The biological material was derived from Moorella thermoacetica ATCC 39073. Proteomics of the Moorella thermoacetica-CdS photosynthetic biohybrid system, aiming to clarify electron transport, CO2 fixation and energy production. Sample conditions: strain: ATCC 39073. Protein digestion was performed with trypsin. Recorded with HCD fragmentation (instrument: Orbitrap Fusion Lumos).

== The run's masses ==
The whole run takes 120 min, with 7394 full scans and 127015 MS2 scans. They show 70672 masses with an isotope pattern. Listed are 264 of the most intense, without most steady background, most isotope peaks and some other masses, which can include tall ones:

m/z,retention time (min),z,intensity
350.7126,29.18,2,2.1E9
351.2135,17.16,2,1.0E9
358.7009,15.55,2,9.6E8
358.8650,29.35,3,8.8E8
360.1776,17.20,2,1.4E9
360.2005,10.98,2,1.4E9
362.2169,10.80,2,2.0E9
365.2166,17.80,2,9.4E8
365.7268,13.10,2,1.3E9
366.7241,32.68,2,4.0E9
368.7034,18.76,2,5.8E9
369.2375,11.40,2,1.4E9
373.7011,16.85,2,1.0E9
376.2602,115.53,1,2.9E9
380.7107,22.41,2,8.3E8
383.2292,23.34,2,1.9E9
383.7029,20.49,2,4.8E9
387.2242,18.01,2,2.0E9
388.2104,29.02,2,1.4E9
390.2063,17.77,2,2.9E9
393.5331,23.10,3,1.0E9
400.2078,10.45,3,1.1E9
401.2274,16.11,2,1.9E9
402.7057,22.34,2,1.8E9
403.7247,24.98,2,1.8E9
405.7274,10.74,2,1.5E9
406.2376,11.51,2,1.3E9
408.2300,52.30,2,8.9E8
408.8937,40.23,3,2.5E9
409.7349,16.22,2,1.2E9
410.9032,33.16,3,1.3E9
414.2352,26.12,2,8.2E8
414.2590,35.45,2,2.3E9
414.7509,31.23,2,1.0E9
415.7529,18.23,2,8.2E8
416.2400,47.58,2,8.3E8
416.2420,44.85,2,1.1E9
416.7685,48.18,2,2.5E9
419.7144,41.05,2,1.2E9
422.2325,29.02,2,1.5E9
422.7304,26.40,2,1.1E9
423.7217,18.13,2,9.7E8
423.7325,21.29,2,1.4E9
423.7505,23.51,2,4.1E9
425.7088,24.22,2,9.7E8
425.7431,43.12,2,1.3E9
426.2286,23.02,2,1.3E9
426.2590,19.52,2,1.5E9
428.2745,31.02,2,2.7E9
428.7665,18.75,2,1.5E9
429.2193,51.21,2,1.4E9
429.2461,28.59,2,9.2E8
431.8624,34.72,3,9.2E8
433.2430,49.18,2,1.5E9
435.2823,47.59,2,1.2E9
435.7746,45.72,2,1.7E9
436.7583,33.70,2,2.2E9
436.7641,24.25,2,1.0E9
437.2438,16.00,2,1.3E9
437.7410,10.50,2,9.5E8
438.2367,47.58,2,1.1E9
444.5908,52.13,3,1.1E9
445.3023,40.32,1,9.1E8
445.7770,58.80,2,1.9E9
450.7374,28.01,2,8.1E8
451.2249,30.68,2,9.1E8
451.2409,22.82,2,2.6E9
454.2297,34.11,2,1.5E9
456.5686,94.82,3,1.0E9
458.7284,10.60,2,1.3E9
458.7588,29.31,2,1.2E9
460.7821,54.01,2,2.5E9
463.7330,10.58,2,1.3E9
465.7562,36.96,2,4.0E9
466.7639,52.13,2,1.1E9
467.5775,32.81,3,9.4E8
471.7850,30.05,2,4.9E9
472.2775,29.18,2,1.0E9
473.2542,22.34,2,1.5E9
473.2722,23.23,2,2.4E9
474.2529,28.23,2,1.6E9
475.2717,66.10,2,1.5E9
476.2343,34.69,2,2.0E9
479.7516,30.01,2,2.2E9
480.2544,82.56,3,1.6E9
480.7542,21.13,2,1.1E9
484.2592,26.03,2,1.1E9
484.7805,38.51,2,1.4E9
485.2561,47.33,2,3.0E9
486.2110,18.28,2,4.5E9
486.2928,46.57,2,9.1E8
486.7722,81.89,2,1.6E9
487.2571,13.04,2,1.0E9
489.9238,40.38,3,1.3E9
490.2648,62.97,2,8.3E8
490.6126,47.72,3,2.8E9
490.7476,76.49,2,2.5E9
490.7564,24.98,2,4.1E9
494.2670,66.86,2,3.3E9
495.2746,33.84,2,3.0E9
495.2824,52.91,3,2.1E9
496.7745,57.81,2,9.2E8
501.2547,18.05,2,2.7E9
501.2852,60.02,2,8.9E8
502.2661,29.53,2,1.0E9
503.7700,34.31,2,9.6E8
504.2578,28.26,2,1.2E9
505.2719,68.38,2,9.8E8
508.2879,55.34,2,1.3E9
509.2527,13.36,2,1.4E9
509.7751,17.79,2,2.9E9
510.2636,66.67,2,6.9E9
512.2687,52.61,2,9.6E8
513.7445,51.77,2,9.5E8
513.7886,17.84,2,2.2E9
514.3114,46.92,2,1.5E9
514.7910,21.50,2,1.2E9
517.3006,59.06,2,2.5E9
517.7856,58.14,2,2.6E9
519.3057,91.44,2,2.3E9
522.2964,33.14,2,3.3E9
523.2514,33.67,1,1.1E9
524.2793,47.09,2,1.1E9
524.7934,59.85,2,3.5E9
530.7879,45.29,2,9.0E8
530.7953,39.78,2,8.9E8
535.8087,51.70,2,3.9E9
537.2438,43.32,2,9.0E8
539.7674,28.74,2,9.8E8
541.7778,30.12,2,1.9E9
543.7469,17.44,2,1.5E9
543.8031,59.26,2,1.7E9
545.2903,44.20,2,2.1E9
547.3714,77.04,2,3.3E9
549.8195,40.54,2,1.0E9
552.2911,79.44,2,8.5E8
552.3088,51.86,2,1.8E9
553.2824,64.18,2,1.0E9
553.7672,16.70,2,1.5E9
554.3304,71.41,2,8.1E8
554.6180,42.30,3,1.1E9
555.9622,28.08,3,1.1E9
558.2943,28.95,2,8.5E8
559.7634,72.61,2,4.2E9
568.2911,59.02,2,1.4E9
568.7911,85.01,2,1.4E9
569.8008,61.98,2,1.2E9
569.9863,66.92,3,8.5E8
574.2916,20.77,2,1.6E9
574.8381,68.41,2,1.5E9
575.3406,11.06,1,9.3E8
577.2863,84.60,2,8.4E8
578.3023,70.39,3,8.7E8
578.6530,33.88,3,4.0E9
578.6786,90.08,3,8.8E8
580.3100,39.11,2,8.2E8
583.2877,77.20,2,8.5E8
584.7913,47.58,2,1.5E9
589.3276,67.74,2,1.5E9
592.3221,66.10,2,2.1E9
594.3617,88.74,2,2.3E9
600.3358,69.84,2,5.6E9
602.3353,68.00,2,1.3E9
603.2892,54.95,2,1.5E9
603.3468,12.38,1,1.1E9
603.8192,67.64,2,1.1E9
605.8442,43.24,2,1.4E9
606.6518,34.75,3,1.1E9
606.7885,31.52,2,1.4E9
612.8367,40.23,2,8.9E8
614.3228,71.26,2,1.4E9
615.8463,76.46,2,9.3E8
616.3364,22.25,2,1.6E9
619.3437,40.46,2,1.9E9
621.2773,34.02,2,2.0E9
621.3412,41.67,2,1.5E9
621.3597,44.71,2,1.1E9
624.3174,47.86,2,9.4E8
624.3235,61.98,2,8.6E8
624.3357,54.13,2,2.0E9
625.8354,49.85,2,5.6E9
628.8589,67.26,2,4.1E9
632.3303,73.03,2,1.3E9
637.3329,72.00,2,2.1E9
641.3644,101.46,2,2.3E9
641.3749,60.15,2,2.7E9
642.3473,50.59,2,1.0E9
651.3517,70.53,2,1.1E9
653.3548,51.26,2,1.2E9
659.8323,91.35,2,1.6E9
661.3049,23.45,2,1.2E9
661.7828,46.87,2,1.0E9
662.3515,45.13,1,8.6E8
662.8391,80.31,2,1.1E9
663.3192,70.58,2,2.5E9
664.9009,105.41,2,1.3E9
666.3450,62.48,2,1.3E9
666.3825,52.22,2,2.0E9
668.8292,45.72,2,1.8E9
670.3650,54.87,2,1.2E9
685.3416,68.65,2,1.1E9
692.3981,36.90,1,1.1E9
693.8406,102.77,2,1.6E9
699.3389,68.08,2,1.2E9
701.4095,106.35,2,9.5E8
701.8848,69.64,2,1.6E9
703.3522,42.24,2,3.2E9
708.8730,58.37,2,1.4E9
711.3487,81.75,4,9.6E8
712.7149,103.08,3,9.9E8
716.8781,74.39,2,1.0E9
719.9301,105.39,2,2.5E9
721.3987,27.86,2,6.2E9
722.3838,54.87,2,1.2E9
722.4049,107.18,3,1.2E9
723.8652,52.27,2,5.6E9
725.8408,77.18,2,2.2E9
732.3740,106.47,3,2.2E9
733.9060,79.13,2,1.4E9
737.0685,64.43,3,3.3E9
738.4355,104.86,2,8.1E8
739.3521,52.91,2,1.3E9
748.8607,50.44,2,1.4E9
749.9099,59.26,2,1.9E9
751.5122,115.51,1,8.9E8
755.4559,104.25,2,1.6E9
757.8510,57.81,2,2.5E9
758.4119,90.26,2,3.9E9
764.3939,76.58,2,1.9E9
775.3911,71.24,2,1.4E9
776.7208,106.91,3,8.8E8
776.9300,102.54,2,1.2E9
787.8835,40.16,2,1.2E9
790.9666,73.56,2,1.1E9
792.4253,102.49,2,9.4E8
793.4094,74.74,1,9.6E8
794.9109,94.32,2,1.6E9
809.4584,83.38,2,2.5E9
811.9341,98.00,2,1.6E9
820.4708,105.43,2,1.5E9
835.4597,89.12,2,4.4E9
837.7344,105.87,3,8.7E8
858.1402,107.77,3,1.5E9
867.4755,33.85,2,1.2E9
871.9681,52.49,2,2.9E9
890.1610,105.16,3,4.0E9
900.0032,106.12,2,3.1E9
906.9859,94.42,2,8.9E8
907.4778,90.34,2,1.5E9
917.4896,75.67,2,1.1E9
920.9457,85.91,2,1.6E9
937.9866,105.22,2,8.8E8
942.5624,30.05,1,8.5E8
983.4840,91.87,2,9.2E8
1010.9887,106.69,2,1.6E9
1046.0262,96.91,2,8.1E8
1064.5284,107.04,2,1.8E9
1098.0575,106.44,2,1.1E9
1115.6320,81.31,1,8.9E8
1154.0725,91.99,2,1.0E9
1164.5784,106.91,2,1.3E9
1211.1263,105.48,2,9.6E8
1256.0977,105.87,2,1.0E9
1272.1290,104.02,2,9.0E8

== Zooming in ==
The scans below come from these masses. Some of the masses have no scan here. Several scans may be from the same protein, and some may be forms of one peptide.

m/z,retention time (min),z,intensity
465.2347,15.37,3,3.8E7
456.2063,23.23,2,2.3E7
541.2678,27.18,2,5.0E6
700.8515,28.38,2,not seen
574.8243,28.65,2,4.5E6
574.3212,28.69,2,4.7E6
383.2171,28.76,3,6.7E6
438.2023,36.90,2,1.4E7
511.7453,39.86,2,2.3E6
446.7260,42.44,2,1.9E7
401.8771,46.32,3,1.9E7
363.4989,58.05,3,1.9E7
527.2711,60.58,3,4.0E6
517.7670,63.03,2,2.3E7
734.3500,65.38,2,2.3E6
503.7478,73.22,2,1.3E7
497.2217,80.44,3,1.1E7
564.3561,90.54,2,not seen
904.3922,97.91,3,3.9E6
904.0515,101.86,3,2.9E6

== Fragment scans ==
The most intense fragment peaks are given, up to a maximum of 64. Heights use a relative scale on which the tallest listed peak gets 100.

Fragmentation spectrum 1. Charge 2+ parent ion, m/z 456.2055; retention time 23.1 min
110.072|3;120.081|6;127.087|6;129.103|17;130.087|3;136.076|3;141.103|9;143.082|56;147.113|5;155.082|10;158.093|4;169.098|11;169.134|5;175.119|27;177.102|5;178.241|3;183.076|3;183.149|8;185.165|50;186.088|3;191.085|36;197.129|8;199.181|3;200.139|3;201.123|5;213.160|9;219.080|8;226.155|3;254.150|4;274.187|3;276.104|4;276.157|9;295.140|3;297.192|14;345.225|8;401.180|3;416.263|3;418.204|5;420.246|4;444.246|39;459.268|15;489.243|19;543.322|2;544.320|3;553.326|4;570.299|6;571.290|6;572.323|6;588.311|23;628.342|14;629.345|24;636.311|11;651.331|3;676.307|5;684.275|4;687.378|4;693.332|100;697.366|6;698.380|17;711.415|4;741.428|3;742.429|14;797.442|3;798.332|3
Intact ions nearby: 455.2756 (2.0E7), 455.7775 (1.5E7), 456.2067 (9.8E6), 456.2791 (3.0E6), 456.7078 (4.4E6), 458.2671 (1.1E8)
Match: SMGFANER
Confidence: very strong
From: Uncharacterized protein (Moth_2321, Q2RG31)
Fragment matches: 175.119 is y1 +R | 418.204 is y3 +NE | 489.243 is y4 +A | 636.311 is y5 +F | 693.332 is y6 +G | 219.080 is b2 +SM | 276.104 is b3 +G | 158.093 is y1-NH3 | 401.180 is y3-NH3 | 676.307 is y6-NH3 | 191.085 is a2 | 120.081 is Imm-F

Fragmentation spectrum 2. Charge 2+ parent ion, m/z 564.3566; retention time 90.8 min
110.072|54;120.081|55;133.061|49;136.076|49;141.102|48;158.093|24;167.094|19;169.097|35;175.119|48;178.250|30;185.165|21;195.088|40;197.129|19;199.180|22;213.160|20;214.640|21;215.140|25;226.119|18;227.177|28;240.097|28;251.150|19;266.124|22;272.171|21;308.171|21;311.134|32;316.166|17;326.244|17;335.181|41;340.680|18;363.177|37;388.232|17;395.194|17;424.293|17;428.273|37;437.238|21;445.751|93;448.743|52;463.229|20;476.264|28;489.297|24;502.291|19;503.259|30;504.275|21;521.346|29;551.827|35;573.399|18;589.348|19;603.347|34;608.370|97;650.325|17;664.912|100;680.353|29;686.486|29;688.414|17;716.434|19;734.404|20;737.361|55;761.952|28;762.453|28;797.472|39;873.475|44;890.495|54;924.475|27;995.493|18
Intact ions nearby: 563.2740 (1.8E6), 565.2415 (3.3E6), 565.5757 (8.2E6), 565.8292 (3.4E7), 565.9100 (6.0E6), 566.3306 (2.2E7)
Match: EQALLLILSK
Confidence: weak
From: Uncharacterized protein (Moth_2321, Q2RG31), if the peptide is right
Fragment matches: 573.399 is y5 | 686.486 is y6 +L | 240.097 is b2-H2O | 311.134 is b3-H2O

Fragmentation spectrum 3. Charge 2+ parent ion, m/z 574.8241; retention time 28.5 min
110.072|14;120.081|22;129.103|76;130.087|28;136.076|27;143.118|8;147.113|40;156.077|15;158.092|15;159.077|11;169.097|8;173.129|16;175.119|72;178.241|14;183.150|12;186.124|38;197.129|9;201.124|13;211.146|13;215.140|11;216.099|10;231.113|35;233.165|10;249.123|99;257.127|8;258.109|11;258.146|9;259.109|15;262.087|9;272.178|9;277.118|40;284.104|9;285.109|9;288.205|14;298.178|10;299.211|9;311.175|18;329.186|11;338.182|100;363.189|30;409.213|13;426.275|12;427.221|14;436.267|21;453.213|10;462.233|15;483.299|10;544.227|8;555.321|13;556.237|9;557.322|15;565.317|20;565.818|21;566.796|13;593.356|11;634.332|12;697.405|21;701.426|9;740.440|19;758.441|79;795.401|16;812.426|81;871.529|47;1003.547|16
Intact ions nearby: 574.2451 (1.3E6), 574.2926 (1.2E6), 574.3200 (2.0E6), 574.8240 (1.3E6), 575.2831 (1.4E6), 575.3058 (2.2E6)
Match: EFLGKPLSEK picked at isotope +1
Confidence: very strong
From: NAD(P)-dependent iron-only hydrogenase catalytic subunit (Moth_1717, Q2RHS0)
Fragment matches: 147.113 is y1 +K | 363.189 is y3 +SE | 701.426 is y6 +KPL | 758.441 is y7 +G | 871.529 is y8 +L | 436.267 is y8^2+ | 277.118 is b2 +EF | 129.103 is y1-H2O | 130.087 is y1-NH3 | 258.146 is y2-H2O | 555.321 is y5-H2O | 740.440 is y7-H2O | 259.109 is b2-H2O | 249.123 is a2 | 565.317 is p-H2O^2+ | 565.818 is p-NH3^2+ | 298.178 is internal-PLS | 299.211 is internal-LGK | 426.275 is internal-KPLS | 427.221 is internal-PLSE | 120.081 is Imm-F

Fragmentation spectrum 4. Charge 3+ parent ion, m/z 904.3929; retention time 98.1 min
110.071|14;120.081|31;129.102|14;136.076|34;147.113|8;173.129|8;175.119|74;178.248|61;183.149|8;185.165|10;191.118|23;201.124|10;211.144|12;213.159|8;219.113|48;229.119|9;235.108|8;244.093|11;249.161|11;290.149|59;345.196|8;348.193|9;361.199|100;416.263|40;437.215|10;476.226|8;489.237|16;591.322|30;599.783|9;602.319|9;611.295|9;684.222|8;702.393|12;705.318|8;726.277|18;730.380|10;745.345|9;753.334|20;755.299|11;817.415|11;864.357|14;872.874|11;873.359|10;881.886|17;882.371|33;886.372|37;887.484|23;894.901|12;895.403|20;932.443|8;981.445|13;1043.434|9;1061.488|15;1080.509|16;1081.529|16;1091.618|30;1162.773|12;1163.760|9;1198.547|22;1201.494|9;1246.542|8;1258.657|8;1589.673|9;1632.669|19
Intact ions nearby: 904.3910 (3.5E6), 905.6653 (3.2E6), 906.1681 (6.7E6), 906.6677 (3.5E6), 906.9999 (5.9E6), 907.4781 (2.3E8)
Match: FAAMVNENGGEDFEHEDDLLDWR picked at isotope +2
Confidence: strong
From: Uncharacterized protein (Moth_2321, Q2RG31)
Fragment matches: 175.119 is y1 +R | 361.199 is y2 +W | 476.226 is y3 +D | 702.393 is y5 +LL | 817.415 is y6 +D | 932.443 is y7 +D | 1061.488 is y8 +E | 1198.547 is y9 +H | 599.783 is y9^2+ | 1589.673 is y12 +DFE | 219.113 is b2 +FA | 290.149 is b3 +A | 1201.494 is y20-H2O^2+ | 191.118 is a2 | 244.093 is internal-GGE | 110.071 is Imm-H | 120.081 is Imm-F

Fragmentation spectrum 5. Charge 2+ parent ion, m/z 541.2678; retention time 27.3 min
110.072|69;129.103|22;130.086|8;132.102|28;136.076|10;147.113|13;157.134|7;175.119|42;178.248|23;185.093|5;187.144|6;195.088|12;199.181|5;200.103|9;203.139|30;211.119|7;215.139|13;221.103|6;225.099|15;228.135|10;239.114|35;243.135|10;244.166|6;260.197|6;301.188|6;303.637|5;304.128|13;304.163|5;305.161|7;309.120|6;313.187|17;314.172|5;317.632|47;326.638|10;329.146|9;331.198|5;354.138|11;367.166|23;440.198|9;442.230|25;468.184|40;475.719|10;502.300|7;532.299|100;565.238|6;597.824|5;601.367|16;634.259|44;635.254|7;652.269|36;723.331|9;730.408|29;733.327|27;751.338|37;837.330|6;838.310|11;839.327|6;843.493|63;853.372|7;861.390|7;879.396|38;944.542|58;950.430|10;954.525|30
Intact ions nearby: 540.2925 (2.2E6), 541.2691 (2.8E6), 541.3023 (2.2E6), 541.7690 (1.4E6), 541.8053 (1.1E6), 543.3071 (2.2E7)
Match: SHENPSVQAL
Confidence: very strong
From: NAD(P)-dependent iron-only hydrogenase catalytic subunit (Moth_1717, Q2RHS0)
Fragment matches: 132.102 is y1 +L | 203.139 is y2 +A | 331.198 is y3 +Q | 225.099 is b2 +SH | 354.138 is b3 +E | 468.184 is b4 +N | 565.238 is b5 +P | 652.269 is b6 +S | 326.638 is b6^2+ | 751.338 is b7 +V | 879.396 is b8 +Q | 440.198 is b8^2+ | 950.430 is b9 +A | 475.719 is b9^2+ | 313.187 is y3-H2O | 314.172 is y3-NH3 | 634.259 is b6-H2O | 317.632 is b6-H2O^2+ | 733.327 is b7-H2O | 367.166 is b7-H2O^2+ | 861.390 is b8-H2O | 185.093 is internal-PS | 200.103 is internal-QA | 228.135 is internal-VQ | 110.072 is Imm-H

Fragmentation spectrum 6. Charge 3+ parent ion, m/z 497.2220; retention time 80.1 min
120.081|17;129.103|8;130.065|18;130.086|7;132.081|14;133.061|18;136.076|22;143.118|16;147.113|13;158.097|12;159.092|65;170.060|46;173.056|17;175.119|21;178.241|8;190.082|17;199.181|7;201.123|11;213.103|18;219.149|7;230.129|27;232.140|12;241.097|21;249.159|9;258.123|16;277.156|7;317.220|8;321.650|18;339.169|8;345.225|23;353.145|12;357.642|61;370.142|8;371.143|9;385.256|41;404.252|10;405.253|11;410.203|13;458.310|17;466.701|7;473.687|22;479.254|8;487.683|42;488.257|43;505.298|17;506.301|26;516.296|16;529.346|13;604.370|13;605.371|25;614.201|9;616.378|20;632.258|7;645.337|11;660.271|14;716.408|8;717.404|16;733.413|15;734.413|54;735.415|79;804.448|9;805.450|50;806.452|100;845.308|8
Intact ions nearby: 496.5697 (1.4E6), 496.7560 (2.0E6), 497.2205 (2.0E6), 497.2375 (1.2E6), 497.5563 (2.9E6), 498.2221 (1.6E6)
Match: GIYQVDMEMPIR and a calcium ion in place of two protons (+37.947 Da), position not fixed by the fragments
Confidence: weak
From: NAD(P)-dependent iron-only hydrogenase catalytic subunit (Moth_1717, Q2RHS0), if the peptide is right
Fragment matches: 175.119 is y1 +R | 385.256 is y3 +PI | 516.296 is y4 +M | 645.337 is y5 +E | 660.271 is y10^2+ | 845.308 is b7 | 143.118 is a2 | 136.076 is Imm-Y

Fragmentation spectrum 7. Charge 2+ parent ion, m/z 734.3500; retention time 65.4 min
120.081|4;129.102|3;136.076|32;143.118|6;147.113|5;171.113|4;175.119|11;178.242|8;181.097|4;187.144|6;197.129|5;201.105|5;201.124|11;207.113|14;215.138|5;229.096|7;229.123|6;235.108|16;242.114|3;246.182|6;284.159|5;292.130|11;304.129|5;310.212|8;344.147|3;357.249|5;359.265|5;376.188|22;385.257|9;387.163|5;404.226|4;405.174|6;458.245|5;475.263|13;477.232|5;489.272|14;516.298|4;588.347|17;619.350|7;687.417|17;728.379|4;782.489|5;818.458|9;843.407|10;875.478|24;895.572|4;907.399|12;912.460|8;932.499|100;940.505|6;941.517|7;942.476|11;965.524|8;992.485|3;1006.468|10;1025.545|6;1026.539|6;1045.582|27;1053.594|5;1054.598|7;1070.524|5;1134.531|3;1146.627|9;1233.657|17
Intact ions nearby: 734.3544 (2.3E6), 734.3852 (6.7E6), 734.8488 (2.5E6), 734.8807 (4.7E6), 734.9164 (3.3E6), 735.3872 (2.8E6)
Match: GIYQVDM[Oxidation]EMPIR
Confidence: strong
From: NAD(P)-dependent iron-only hydrogenase catalytic subunit (Moth_1717, Q2RHS0)
Fragment matches: 175.119 is y1 +R | 385.257 is y3 +PI | 516.298 is y4 +M | 907.399 is y7 +DM[Oxidation]E | 1006.468 is y8 +V | 1134.531 is y9 +Q | 171.113 is b2 +GI | 728.379 is y6-CH4SO | 843.407 is y7-CH4SO | 942.476 is y8-CH4SO | 143.118 is a2 | 136.076 is Imm-Y

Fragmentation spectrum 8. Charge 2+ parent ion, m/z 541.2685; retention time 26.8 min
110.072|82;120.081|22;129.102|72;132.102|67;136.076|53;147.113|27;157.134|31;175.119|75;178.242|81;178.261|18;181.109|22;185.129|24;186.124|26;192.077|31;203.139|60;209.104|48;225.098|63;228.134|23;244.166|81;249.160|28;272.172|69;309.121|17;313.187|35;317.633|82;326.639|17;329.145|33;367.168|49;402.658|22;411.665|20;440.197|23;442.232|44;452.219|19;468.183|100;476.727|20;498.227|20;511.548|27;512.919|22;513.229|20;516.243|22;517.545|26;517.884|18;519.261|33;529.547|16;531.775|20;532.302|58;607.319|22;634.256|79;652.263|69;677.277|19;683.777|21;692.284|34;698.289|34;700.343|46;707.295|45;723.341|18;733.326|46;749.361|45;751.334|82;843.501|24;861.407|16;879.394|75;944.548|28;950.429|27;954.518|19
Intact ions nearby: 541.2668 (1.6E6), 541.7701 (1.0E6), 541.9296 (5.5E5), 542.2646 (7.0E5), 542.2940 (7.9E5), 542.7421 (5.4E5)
The same precursor as scan 5 and at about the same time. Recurring here: that scan's b6, b6^2+, b7, b8, b8^2+, b9, y1 and y2.
Match: SHENPSVQAL
Confidence: very strong
From: NAD(P)-dependent iron-only hydrogenase catalytic subunit (Moth_1717, Q2RHS0)
Fragment matches: 132.102 is y1 +L | 203.139 is y2 +A | 225.098 is b2 +SH | 468.183 is b4 +EN | 652.263 is b6 +PS | 326.639 is b6^2+ | 751.334 is b7 +V | 879.394 is b8 +Q | 440.197 is b8^2+ | 950.429 is b9 +A | 185.129 is y2-H2O | 313.187 is y3-H2O | 634.256 is b6-H2O | 317.633 is b6-H2O^2+ | 733.326 is b7-H2O | 367.168 is b7-H2O^2+ | 723.341 is a7 | 110.072 is Imm-H

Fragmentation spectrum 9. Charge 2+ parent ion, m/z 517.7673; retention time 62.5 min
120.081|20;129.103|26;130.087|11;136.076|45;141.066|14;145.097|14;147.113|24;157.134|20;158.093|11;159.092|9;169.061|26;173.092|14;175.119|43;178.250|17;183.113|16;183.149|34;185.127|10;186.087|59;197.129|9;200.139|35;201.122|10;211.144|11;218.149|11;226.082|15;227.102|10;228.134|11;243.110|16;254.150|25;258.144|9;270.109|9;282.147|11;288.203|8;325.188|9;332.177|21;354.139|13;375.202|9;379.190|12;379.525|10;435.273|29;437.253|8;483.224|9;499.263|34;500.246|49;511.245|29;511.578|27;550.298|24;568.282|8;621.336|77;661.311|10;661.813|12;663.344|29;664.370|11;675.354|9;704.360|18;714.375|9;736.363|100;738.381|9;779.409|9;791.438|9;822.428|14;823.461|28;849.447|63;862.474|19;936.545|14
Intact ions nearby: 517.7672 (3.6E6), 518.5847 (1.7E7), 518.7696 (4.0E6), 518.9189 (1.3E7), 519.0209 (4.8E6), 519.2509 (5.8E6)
Match: ANLDADFLR
Confidence: very strong
From: Uncharacterized protein (Moth_2321, Q2RG31)
Fragment matches: 175.119 is y1 +R | 288.203 is y2 +L | 435.273 is y3 +F | 550.298 is y4 +D | 621.336 is y5 +A | 736.363 is y6 +D | 849.447 is y7 +L | 186.087 is b2 +AN | 169.061 is b2-NH3 | 282.147 is b3-NH3 | 158.093 is a2 | 120.081 is Imm-F

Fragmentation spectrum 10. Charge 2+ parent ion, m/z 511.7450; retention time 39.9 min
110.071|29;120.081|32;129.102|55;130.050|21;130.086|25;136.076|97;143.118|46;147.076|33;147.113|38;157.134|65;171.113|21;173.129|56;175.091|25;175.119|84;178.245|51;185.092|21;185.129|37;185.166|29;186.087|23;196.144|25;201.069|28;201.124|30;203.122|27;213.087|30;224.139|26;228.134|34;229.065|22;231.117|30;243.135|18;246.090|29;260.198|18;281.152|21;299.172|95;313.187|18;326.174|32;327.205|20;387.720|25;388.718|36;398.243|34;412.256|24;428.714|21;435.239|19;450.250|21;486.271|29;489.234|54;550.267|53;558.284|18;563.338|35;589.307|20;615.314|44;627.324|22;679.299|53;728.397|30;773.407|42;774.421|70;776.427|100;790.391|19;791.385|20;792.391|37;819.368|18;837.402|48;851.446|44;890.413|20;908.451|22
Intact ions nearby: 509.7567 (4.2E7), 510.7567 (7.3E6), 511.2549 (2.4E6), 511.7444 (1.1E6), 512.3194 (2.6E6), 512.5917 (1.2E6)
Match: ETLEDLM[Oxidation]R
Confidence: strong
From: Uncharacterized protein (Moth_2321, Q2RG31)
Fragment matches: 175.119 is y1 +R | 435.239 is y3 +LM[Oxidation] | 550.267 is y4 +D | 792.391 is y6 +LE | 486.271 is y4-CH4SO | 615.314 is y5-CH4SO | 728.397 is y6-CH4SO | 213.087 is b2-H2O | 326.174 is b3-H2O

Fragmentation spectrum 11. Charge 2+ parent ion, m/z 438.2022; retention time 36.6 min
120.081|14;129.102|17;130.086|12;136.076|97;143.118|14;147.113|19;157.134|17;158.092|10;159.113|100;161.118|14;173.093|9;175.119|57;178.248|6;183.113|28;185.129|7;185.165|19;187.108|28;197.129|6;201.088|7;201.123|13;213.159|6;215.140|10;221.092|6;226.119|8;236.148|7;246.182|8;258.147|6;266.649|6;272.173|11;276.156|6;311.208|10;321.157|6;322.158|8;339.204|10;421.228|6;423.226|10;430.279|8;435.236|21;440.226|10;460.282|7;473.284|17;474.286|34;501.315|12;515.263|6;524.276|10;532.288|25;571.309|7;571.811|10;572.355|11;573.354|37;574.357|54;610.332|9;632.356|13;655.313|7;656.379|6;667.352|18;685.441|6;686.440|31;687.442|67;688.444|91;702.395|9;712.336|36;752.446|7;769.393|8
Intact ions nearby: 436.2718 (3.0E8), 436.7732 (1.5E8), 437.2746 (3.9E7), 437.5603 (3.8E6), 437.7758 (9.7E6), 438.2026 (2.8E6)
Match: YGMTFEK
Confidence: very strong
From: Uncharacterized protein (Moth_2321, Q2RG31)
Fragment matches: 147.113 is y1 +K | 276.156 is y2 +E | 423.226 is y3 +F | 524.276 is y4 +T | 655.313 is y5 +M | 712.336 is y6 +G | 221.092 is b2 +YG | 129.102 is y1-H2O | 130.086 is y1-NH3 | 258.147 is y2-H2O | 120.081 is Imm-F | 136.076 is Imm-Y
Probable co-eluting peptide: GLARPDGLPPYR [z=3] - 175.119 is y1 | 435.236 is y3 | 532.288 is y4 | 610.332 is b6 | 667.352 is b7 | 702.395 is y6

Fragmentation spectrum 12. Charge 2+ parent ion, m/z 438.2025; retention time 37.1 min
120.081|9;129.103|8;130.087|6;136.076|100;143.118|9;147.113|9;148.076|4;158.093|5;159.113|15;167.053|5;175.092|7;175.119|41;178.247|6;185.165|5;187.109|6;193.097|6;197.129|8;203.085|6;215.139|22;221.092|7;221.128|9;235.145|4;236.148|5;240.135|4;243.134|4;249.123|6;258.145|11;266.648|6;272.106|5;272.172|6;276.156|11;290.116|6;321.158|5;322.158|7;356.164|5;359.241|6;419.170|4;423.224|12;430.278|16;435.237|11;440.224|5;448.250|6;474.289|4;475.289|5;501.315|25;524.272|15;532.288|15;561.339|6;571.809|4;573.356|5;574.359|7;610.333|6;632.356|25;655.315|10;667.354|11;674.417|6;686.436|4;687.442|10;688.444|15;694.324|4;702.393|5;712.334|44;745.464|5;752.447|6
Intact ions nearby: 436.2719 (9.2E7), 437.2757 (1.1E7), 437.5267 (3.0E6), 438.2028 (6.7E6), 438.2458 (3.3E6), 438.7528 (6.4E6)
Same precursor as scan 11 and at about the same time. Recurring here: that scan's b2, y1, y2, y3, y4, y5 and y6.
Match: YGMTFEK
Confidence: very strong
From: Uncharacterized protein (Moth_2321, Q2RG31)
Fragment matches: 147.113 is y1 +K | 276.156 is y2 +E | 423.224 is y3 +F | 524.272 is y4 +T | 655.315 is y5 +M | 712.334 is y6 +G | 221.092 is b2 +YG | 129.103 is y1-H2O | 130.087 is y1-NH3 | 258.145 is y2-H2O | 694.324 is y6-H2O | 193.097 is a2 | 272.106 is internal-GMT-H2O | 290.116 is internal-GMT | 120.081 is Imm-F | 136.076 is Imm-Y
Probable co-eluting peptide: GLARPDGLPPYR [z=3] - 175.119 is y1 | 435.237 is y3 | 532.288 is y4 | 610.333 is b6 | 667.354 is b7 | 702.393 is y6

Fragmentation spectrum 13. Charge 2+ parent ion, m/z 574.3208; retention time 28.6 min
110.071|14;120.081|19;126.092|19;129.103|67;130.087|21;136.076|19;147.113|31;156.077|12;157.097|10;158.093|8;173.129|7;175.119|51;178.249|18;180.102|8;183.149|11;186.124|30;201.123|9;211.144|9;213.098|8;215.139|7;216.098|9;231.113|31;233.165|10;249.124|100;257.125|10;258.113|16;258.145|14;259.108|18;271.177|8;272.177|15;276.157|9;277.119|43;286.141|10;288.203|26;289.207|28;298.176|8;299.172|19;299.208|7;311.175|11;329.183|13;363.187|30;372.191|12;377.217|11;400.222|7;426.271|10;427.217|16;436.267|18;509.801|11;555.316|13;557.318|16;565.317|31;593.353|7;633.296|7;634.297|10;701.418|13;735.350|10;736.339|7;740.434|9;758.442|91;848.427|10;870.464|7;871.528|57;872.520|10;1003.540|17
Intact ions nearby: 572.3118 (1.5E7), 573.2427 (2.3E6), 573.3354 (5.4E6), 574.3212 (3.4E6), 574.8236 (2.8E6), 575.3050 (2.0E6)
Match: EFLGKPLSEK
Confidence: very strong
From: NAD(P)-dependent iron-only hydrogenase catalytic subunit (Moth_1717, Q2RHS0)
Fragment matches: 147.113 is y1 +K | 276.157 is y2 +E | 363.187 is y3 +S | 701.418 is y6 +KPL | 758.442 is y7 +G | 871.528 is y8 +L | 436.267 is y8^2+ | 509.801 is y9^2+ +F | 277.119 is b2 +EF | 129.103 is y1-H2O | 130.087 is y1-NH3 | 258.145 is y2-H2O | 555.316 is y5-H2O | 740.434 is y7-H2O | 259.108 is b2-H2O | 372.191 is b3-H2O | 249.124 is a2 | 565.317 is p-H2O^2+ | 173.129 is internal-LS-CO | 183.149 is internal-PL-CO | 186.124 is internal-GK | 201.123 is internal-LS | 211.144 is internal-PL | 298.176 is internal-PLS | 299.208 is internal-LGK | 426.271 is internal-KPLS | 427.217 is internal-PLSE | 120.081 is Imm-F

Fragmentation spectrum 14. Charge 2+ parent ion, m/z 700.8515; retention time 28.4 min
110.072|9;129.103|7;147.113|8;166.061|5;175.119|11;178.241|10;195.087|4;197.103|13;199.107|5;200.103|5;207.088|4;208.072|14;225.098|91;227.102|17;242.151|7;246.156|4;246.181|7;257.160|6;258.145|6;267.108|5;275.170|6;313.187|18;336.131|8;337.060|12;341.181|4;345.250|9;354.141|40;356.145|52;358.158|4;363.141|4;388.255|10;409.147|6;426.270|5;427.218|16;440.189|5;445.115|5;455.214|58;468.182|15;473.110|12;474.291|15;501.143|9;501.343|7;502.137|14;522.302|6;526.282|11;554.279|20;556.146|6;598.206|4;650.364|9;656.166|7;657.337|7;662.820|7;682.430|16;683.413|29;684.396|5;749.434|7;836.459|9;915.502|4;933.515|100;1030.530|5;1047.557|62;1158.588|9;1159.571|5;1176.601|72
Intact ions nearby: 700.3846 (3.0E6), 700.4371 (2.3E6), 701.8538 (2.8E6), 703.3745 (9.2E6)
Relative to scan 8, the neutral mass is about 319.17 Da heavier. The peaks in common include scan 8's b2 and b4. Shifted by that mass: scan 8's y2 to 522.302 (y4 here).
Match: SHENPSVQALYR
Confidence: very strong
From: NAD(P)-dependent iron-only hydrogenase catalytic subunit (Moth_1717, Q2RHS0)
Fragment matches: 175.119 is y1 +R | 522.302 is y4 +ALY | 650.364 is y5 +Q | 749.434 is y6 +V | 836.459 is y7 +S | 933.515 is y8 +P | 1047.557 is y9 +N | 1176.601 is y10 +E | 657.337 is y11^2+ +H | 225.098 is b2 +SH | 354.141 is b3 +E | 468.182 is b4 +N | 915.502 is y8-H2O | 1030.530 is y9-NH3 | 1158.588 is y10-H2O | 1159.571 is y10-NH3 | 207.088 is b2-H2O | 336.131 is b3-H2O | 197.103 is a2 | 440.189 is a4 | 200.103 is internal-QA | 267.108 is internal-HE | 313.187 is internal-QAL | 110.072 is Imm-H

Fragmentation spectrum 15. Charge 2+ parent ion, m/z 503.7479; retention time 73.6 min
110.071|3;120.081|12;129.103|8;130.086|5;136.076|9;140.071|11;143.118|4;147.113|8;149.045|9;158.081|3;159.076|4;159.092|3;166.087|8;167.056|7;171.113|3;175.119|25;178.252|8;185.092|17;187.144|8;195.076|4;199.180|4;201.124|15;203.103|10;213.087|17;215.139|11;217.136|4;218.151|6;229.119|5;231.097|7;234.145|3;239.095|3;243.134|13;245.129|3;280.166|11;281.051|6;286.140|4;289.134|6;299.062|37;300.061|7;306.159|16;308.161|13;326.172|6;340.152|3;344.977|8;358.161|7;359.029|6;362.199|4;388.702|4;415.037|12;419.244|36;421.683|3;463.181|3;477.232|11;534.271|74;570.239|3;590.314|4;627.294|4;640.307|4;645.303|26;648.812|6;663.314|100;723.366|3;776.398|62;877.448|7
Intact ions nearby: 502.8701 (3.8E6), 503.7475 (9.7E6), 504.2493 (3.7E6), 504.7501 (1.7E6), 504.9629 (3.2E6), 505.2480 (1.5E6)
Relative to scan 10, the neutral mass is about 15.99 Da lighter. The peaks in common include that scan's y1. Moved by the same mass: scan 10's y3 to 419.244, y4 to 534.271, y6 to 776.398.
Match: ETLEDLMR
Confidence: very strong
From: Uncharacterized protein (Moth_2321, Q2RG31)
Fragment matches: 175.119 is y1 +R | 306.159 is y2 +M | 419.244 is y3 +L | 534.271 is y4 +D | 663.314 is y5 +E | 776.398 is y6 +L | 388.702 is y6^2+ | 877.448 is y7 +T | 231.097 is b2 +ET | 289.134 is y2-NH3 | 645.303 is y5-H2O | 213.087 is b2-H2O | 326.172 is b3-H2O | 570.239 is b5-H2O | 203.103 is a2 | 187.144 is internal-TL-CO | 201.124 is internal-DL-CO | 215.139 is internal-TL | 229.119 is internal-DL | 243.134 is internal-LE | 340.152 is internal-LED-H2O | 358.161 is internal-LED

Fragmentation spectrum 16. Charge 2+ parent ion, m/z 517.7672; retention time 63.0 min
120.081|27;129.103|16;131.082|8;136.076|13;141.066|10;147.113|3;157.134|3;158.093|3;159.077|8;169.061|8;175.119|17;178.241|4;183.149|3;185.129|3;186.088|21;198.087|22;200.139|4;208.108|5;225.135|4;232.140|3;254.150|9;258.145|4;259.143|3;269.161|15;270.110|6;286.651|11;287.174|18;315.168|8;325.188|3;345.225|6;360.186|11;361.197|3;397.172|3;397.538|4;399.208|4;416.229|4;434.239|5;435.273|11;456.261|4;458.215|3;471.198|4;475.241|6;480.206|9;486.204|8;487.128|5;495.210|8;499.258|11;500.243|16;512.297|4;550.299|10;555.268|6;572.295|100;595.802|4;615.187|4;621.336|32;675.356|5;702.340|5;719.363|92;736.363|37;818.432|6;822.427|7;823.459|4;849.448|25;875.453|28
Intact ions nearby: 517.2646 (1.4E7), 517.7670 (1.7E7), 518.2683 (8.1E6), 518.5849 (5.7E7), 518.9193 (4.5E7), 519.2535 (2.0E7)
The same precursor as scan 9. Shared peaks include that scan's b2, y1, y3, y4, y5, y6 and y7.
Match: ANLDADFLR
Confidence: very strong
From: Uncharacterized protein (Moth_2321, Q2RG31)
Fragment matches: 175.119 is y1 +R | 435.273 is y3 +FL | 550.299 is y4 +D | 621.336 is y5 +A | 736.363 is y6 +D | 849.448 is y7 +L | 186.088 is b2 +AN | 169.061 is b2-NH3 | 397.172 is b4-NH3 | 158.093 is a2 | 120.081 is Imm-F
Probable co-eluting peptide: GTGVFPNWR [z=2] - 159.077 is b2 | 315.168 is b4 | 361.197 is y2 | 475.241 is y3 | 572.295 is y4 | 719.363 is y5 | 818.432 is y6 | 875.453 is y7

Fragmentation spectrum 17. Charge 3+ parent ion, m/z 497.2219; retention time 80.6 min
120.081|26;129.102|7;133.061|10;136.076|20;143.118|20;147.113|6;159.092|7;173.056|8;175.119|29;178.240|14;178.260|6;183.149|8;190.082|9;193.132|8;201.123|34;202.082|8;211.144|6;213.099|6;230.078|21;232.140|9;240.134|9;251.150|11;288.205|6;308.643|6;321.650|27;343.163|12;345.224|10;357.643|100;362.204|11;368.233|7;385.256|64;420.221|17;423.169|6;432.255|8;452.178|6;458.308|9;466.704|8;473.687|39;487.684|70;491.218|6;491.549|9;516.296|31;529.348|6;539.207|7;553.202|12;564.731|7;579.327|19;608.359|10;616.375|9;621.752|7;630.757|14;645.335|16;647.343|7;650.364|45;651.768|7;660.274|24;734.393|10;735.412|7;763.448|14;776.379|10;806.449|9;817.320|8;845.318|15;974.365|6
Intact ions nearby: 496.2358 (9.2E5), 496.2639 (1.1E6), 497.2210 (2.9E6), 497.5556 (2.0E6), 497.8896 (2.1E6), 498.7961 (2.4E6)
Compared with scan 7, this peptide measures about 21.96 Da heavier. Recurring here: that scan's y1, y3 and y4.
Match: GIYQVDMEMPIR with a calcium ion in place of two protons (+37.947 Da) (unlocalised)
Confidence: strong
From: NAD(P)-dependent iron-only hydrogenase catalytic subunit (Moth_1717, Q2RHS0)
Fragment matches: 175.119 is y1 +R | 288.205 is y2 +I | 385.256 is y3 +P | 193.132 is y3^2+ | 516.296 is y4 +M | 645.335 is y5 +E | 776.379 is y6 +M | 660.274 is y10^2+ | 845.318 is b7 | 974.365 is b8 +E | 368.233 is y3-NH3 | 651.768 is y10-NH3^2+ | 143.118 is a2 | 817.320 is a7 | 491.218 is p-H2O^3+ | 491.549 is p-NH3^3+ | 136.076 is Imm-Y

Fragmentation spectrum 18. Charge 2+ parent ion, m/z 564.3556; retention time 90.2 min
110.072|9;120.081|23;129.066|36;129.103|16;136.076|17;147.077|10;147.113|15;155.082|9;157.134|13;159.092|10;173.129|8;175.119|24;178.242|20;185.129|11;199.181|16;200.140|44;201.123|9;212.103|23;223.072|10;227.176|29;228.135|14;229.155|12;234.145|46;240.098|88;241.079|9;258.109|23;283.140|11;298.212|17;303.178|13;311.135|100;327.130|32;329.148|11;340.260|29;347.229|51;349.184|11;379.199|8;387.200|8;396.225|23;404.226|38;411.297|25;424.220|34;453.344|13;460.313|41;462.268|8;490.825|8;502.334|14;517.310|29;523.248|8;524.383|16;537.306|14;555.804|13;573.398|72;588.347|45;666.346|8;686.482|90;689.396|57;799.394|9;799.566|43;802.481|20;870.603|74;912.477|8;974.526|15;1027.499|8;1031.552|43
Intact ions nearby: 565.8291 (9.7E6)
Match: EQALLLILSK
Confidence: very strong
From: Uncharacterized protein (Moth_2321, Q2RG31)
Fragment matches: 147.113 is y1 +K | 234.145 is y2 +S | 347.229 is y3 +L | 460.313 is y4 +I | 573.398 is y5 +L | 686.482 is y6 +L | 799.566 is y7 +L | 870.603 is y8 +A | 258.109 is b2 +EQ | 329.148 is b3 +A | 129.103 is y1-H2O | 490.825 is y9-H2O^2+ | 240.098 is b2-H2O | 241.079 is b2-NH3 | 311.135 is b3-H2O | 424.220 is b4-H2O | 537.306 is b5-H2O | 157.134 is internal-AL-CO | 173.129 is internal-LS-CO | 185.129 is internal-AL | 199.181 is internal-LL-CO | 201.123 is internal-LS | 227.176 is internal-LL | 298.212 is internal-ALL | 340.260 is internal-LLL | 411.297 is internal-ALLL | 453.344 is internal-LLLI

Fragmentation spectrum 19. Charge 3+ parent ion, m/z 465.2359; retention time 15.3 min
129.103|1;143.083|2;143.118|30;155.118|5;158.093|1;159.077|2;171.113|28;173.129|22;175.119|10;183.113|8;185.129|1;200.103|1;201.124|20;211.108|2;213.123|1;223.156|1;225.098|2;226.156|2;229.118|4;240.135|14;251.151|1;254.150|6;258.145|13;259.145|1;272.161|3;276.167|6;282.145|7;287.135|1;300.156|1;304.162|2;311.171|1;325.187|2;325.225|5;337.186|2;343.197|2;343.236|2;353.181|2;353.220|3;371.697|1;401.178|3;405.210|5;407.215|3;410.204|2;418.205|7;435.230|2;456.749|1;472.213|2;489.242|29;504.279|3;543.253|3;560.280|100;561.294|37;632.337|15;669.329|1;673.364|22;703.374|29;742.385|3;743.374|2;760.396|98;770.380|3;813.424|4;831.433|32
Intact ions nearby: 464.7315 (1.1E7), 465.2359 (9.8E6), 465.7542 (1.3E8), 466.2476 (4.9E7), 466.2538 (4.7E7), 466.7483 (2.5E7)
Match: no confident match

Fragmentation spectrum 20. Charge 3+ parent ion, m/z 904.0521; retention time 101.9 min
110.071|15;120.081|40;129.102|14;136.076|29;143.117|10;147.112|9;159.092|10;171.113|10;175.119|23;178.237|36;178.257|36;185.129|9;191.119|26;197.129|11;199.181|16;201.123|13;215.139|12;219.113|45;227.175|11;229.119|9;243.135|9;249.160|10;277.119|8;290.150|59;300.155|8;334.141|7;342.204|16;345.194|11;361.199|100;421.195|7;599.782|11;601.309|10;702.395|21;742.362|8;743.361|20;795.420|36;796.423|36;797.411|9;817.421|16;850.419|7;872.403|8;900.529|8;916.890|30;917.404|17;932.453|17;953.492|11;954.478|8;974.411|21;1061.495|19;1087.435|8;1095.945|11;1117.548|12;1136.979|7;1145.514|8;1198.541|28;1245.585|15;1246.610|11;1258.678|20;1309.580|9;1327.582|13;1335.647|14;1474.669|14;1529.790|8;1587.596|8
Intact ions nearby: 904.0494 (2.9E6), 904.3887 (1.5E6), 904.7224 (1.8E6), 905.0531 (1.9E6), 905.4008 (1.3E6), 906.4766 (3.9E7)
Match: FAAMVNEN[Deamidated]GGEDFEHEDDLLDWR
Confidence: strong
From: Uncharacterized protein (Moth_2321, Q2RG31)
Fragment matches: 175.119 is y1 +R | 361.199 is y2 +W | 702.395 is y5 +LLD | 817.421 is y6 +D | 932.453 is y7 +D | 1061.495 is y8 +E | 1198.541 is y9 +H | 599.782 is y9^2+ | 1327.582 is y10 +E | 1474.669 is y11 +F | 916.890 is y15^2+ | 974.411 is y16^2+ +N[Deamidated] | 1095.945 is y18^2+ +NE | 219.113 is b2 +FA | 290.150 is b3 +A | 421.195 is b4 +M | 1309.580 is y10-H2O | 1087.435 is y18-NH3^2+ | 1136.979 is y19-NH3^2+ | 191.119 is a2 | 199.181 is internal-LL-CO | 201.123 is internal-DL-CO | 227.175 is internal-LL | 229.119 is internal-DL | 277.119 is internal-FE | 342.204 is internal-DLL | 110.071 is Imm-H | 120.081 is Imm-F | 159.092 is Imm-W

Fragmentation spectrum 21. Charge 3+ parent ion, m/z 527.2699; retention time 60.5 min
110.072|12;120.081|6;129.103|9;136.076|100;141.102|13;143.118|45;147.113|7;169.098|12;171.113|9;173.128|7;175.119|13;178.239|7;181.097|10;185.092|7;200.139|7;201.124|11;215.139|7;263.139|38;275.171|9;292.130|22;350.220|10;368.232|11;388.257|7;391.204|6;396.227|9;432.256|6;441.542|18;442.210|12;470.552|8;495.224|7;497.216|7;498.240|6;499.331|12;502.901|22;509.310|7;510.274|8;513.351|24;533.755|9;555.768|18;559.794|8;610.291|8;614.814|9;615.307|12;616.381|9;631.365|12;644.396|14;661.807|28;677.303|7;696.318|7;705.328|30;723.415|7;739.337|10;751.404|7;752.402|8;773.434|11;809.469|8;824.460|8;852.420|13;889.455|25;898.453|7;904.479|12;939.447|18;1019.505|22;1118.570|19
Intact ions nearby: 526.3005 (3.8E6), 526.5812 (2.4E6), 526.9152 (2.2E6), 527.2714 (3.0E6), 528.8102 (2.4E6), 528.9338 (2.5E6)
Relative to scan 7, the neutral mass is about 112.10 Da heavier. Recurring here: scan 7's b2. Shifted by that mass: that scan's y7 to 1019.505 (y8 here), y8 to 1118.570 (y9 here).
Match: GIYQVDMEMPIRK
Confidence: very strong
From: NAD(P)-dependent iron-only hydrogenase catalytic subunit (Moth_1717, Q2RHS0)
Fragment matches: 147.113 is y1 +K | 513.351 is y4 +PIR | 644.396 is y5 +M | 773.434 is y6 +E | 904.479 is y7 +M | 1019.505 is y8 +D | 1118.570 is y9 +V | 559.794 is y9^2+ | 171.113 is b2 +GI | 129.103 is y1-H2O | 200.139 is y3-NH3^2+ | 614.814 is y10-H2O^2+ | 615.307 is y10-NH3^2+ | 143.118 is a2 | 136.076 is Imm-Y

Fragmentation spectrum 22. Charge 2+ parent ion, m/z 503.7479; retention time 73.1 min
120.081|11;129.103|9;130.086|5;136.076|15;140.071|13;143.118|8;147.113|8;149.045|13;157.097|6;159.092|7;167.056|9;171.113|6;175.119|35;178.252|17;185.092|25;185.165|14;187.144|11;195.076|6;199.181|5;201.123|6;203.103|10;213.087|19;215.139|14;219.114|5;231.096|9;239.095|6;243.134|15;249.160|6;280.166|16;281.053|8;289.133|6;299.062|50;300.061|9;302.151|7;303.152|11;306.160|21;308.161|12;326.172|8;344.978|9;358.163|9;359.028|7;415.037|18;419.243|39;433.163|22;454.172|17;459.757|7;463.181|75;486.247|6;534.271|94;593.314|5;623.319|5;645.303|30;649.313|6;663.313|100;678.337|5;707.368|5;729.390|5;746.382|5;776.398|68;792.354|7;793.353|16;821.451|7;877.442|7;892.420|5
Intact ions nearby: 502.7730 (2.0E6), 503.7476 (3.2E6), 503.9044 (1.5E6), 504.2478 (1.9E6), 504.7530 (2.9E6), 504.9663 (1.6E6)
The same precursor as scan 15 and at about the same time. Shared peaks include that scan's b2, y1, y2, y3, y4, y5, y6 and y7.
Match: ETLEDLMR
Confidence: very strong
From: Uncharacterized protein (Moth_2321, Q2RG31)
Fragment matches: 175.119 is y1 +R | 306.160 is y2 +M | 419.243 is y3 +L | 534.271 is y4 +D | 663.313 is y5 +E | 776.398 is y6 +L | 877.442 is y7 +T | 231.096 is b2 +ET | 289.133 is y2-NH3 | 645.303 is y5-H2O | 213.087 is b2-H2O | 326.172 is b3-H2O | 203.103 is a2 | 187.144 is internal-TL-CO | 215.139 is internal-TL | 243.134 is internal-LE | 358.163 is internal-LED

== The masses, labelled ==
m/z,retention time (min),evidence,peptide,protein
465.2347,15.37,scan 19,no label,-
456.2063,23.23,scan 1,SMGFANER,Uncharacterized protein (Q2RG31)
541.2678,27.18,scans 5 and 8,SHENPSVQAL,NAD(P)-dependent iron-only hydrogenase catalytic subunit (Q2RHS0)
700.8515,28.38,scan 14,SHENPSVQALYR,NAD(P)-dependent iron-only hydrogenase catalytic subunit (Q2RHS0)
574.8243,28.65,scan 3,EFLGKPLSEK picked at isotope +1,NAD(P)-dependent iron-only hydrogenase catalytic subunit (Q2RHS0)
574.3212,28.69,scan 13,EFLGKPLSEK,NAD(P)-dependent iron-only hydrogenase catalytic subunit (Q2RHS0)
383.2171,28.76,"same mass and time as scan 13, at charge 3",EFLGKPLSEK,NAD(P)-dependent iron-only hydrogenase catalytic subunit (Q2RHS0)
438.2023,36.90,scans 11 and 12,YGMTFEK,Uncharacterized protein (Q2RG31)
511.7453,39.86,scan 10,ETLEDLM[Oxidation]R,Uncharacterized protein (Q2RG31)
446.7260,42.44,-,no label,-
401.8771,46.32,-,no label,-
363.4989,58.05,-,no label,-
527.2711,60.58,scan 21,GIYQVDMEMPIRK,NAD(P)-dependent iron-only hydrogenase catalytic subunit (Q2RHS0)
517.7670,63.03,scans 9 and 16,ANLDADFLR,Uncharacterized protein (Q2RG31)
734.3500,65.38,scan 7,GIYQVDM[Oxidation]EMPIR,NAD(P)-dependent iron-only hydrogenase catalytic subunit (Q2RHS0)
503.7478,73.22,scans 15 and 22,ETLEDLMR,Uncharacterized protein (Q2RG31)
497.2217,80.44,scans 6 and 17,GIYQVDMEMPIR + a calcium ion in place of two protons (+37.947 Da) (site open),NAD(P)-dependent iron-only hydrogenase catalytic subunit (Q2RHS0)
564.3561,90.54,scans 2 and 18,EQALLLILSK,Uncharacterized protein (Q2RG31)
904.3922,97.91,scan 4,FAAMVNENGGEDFEHEDDLLDWR picked at isotope +2,Uncharacterized protein (Q2RG31)
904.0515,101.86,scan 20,FAAMVNEN[Deamidated]GGEDFEHEDDLLDWR,Uncharacterized protein (Q2RG31)

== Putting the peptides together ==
- Scans 1, 4, 9, 10, 11, 12, 15, 16, 18, 20 and 22: 6 peptides of Uncharacterized protein (Moth_2321, Q2RG31). These scans cover residues 6-14, 22-29, 34-43, 58-87 and 91-98 of its 106 residues. Scan 2 may belong here too.
- Scans 3, 5, 7, 8, 13, 14, 17 and 21: 5 peptides of NAD(P)-dependent iron-only hydrogenase catalytic subunit (Moth_1717, Q2RHS0). These scans cover residues 524-558 of its 573 residues. Scan 6 may belong here too.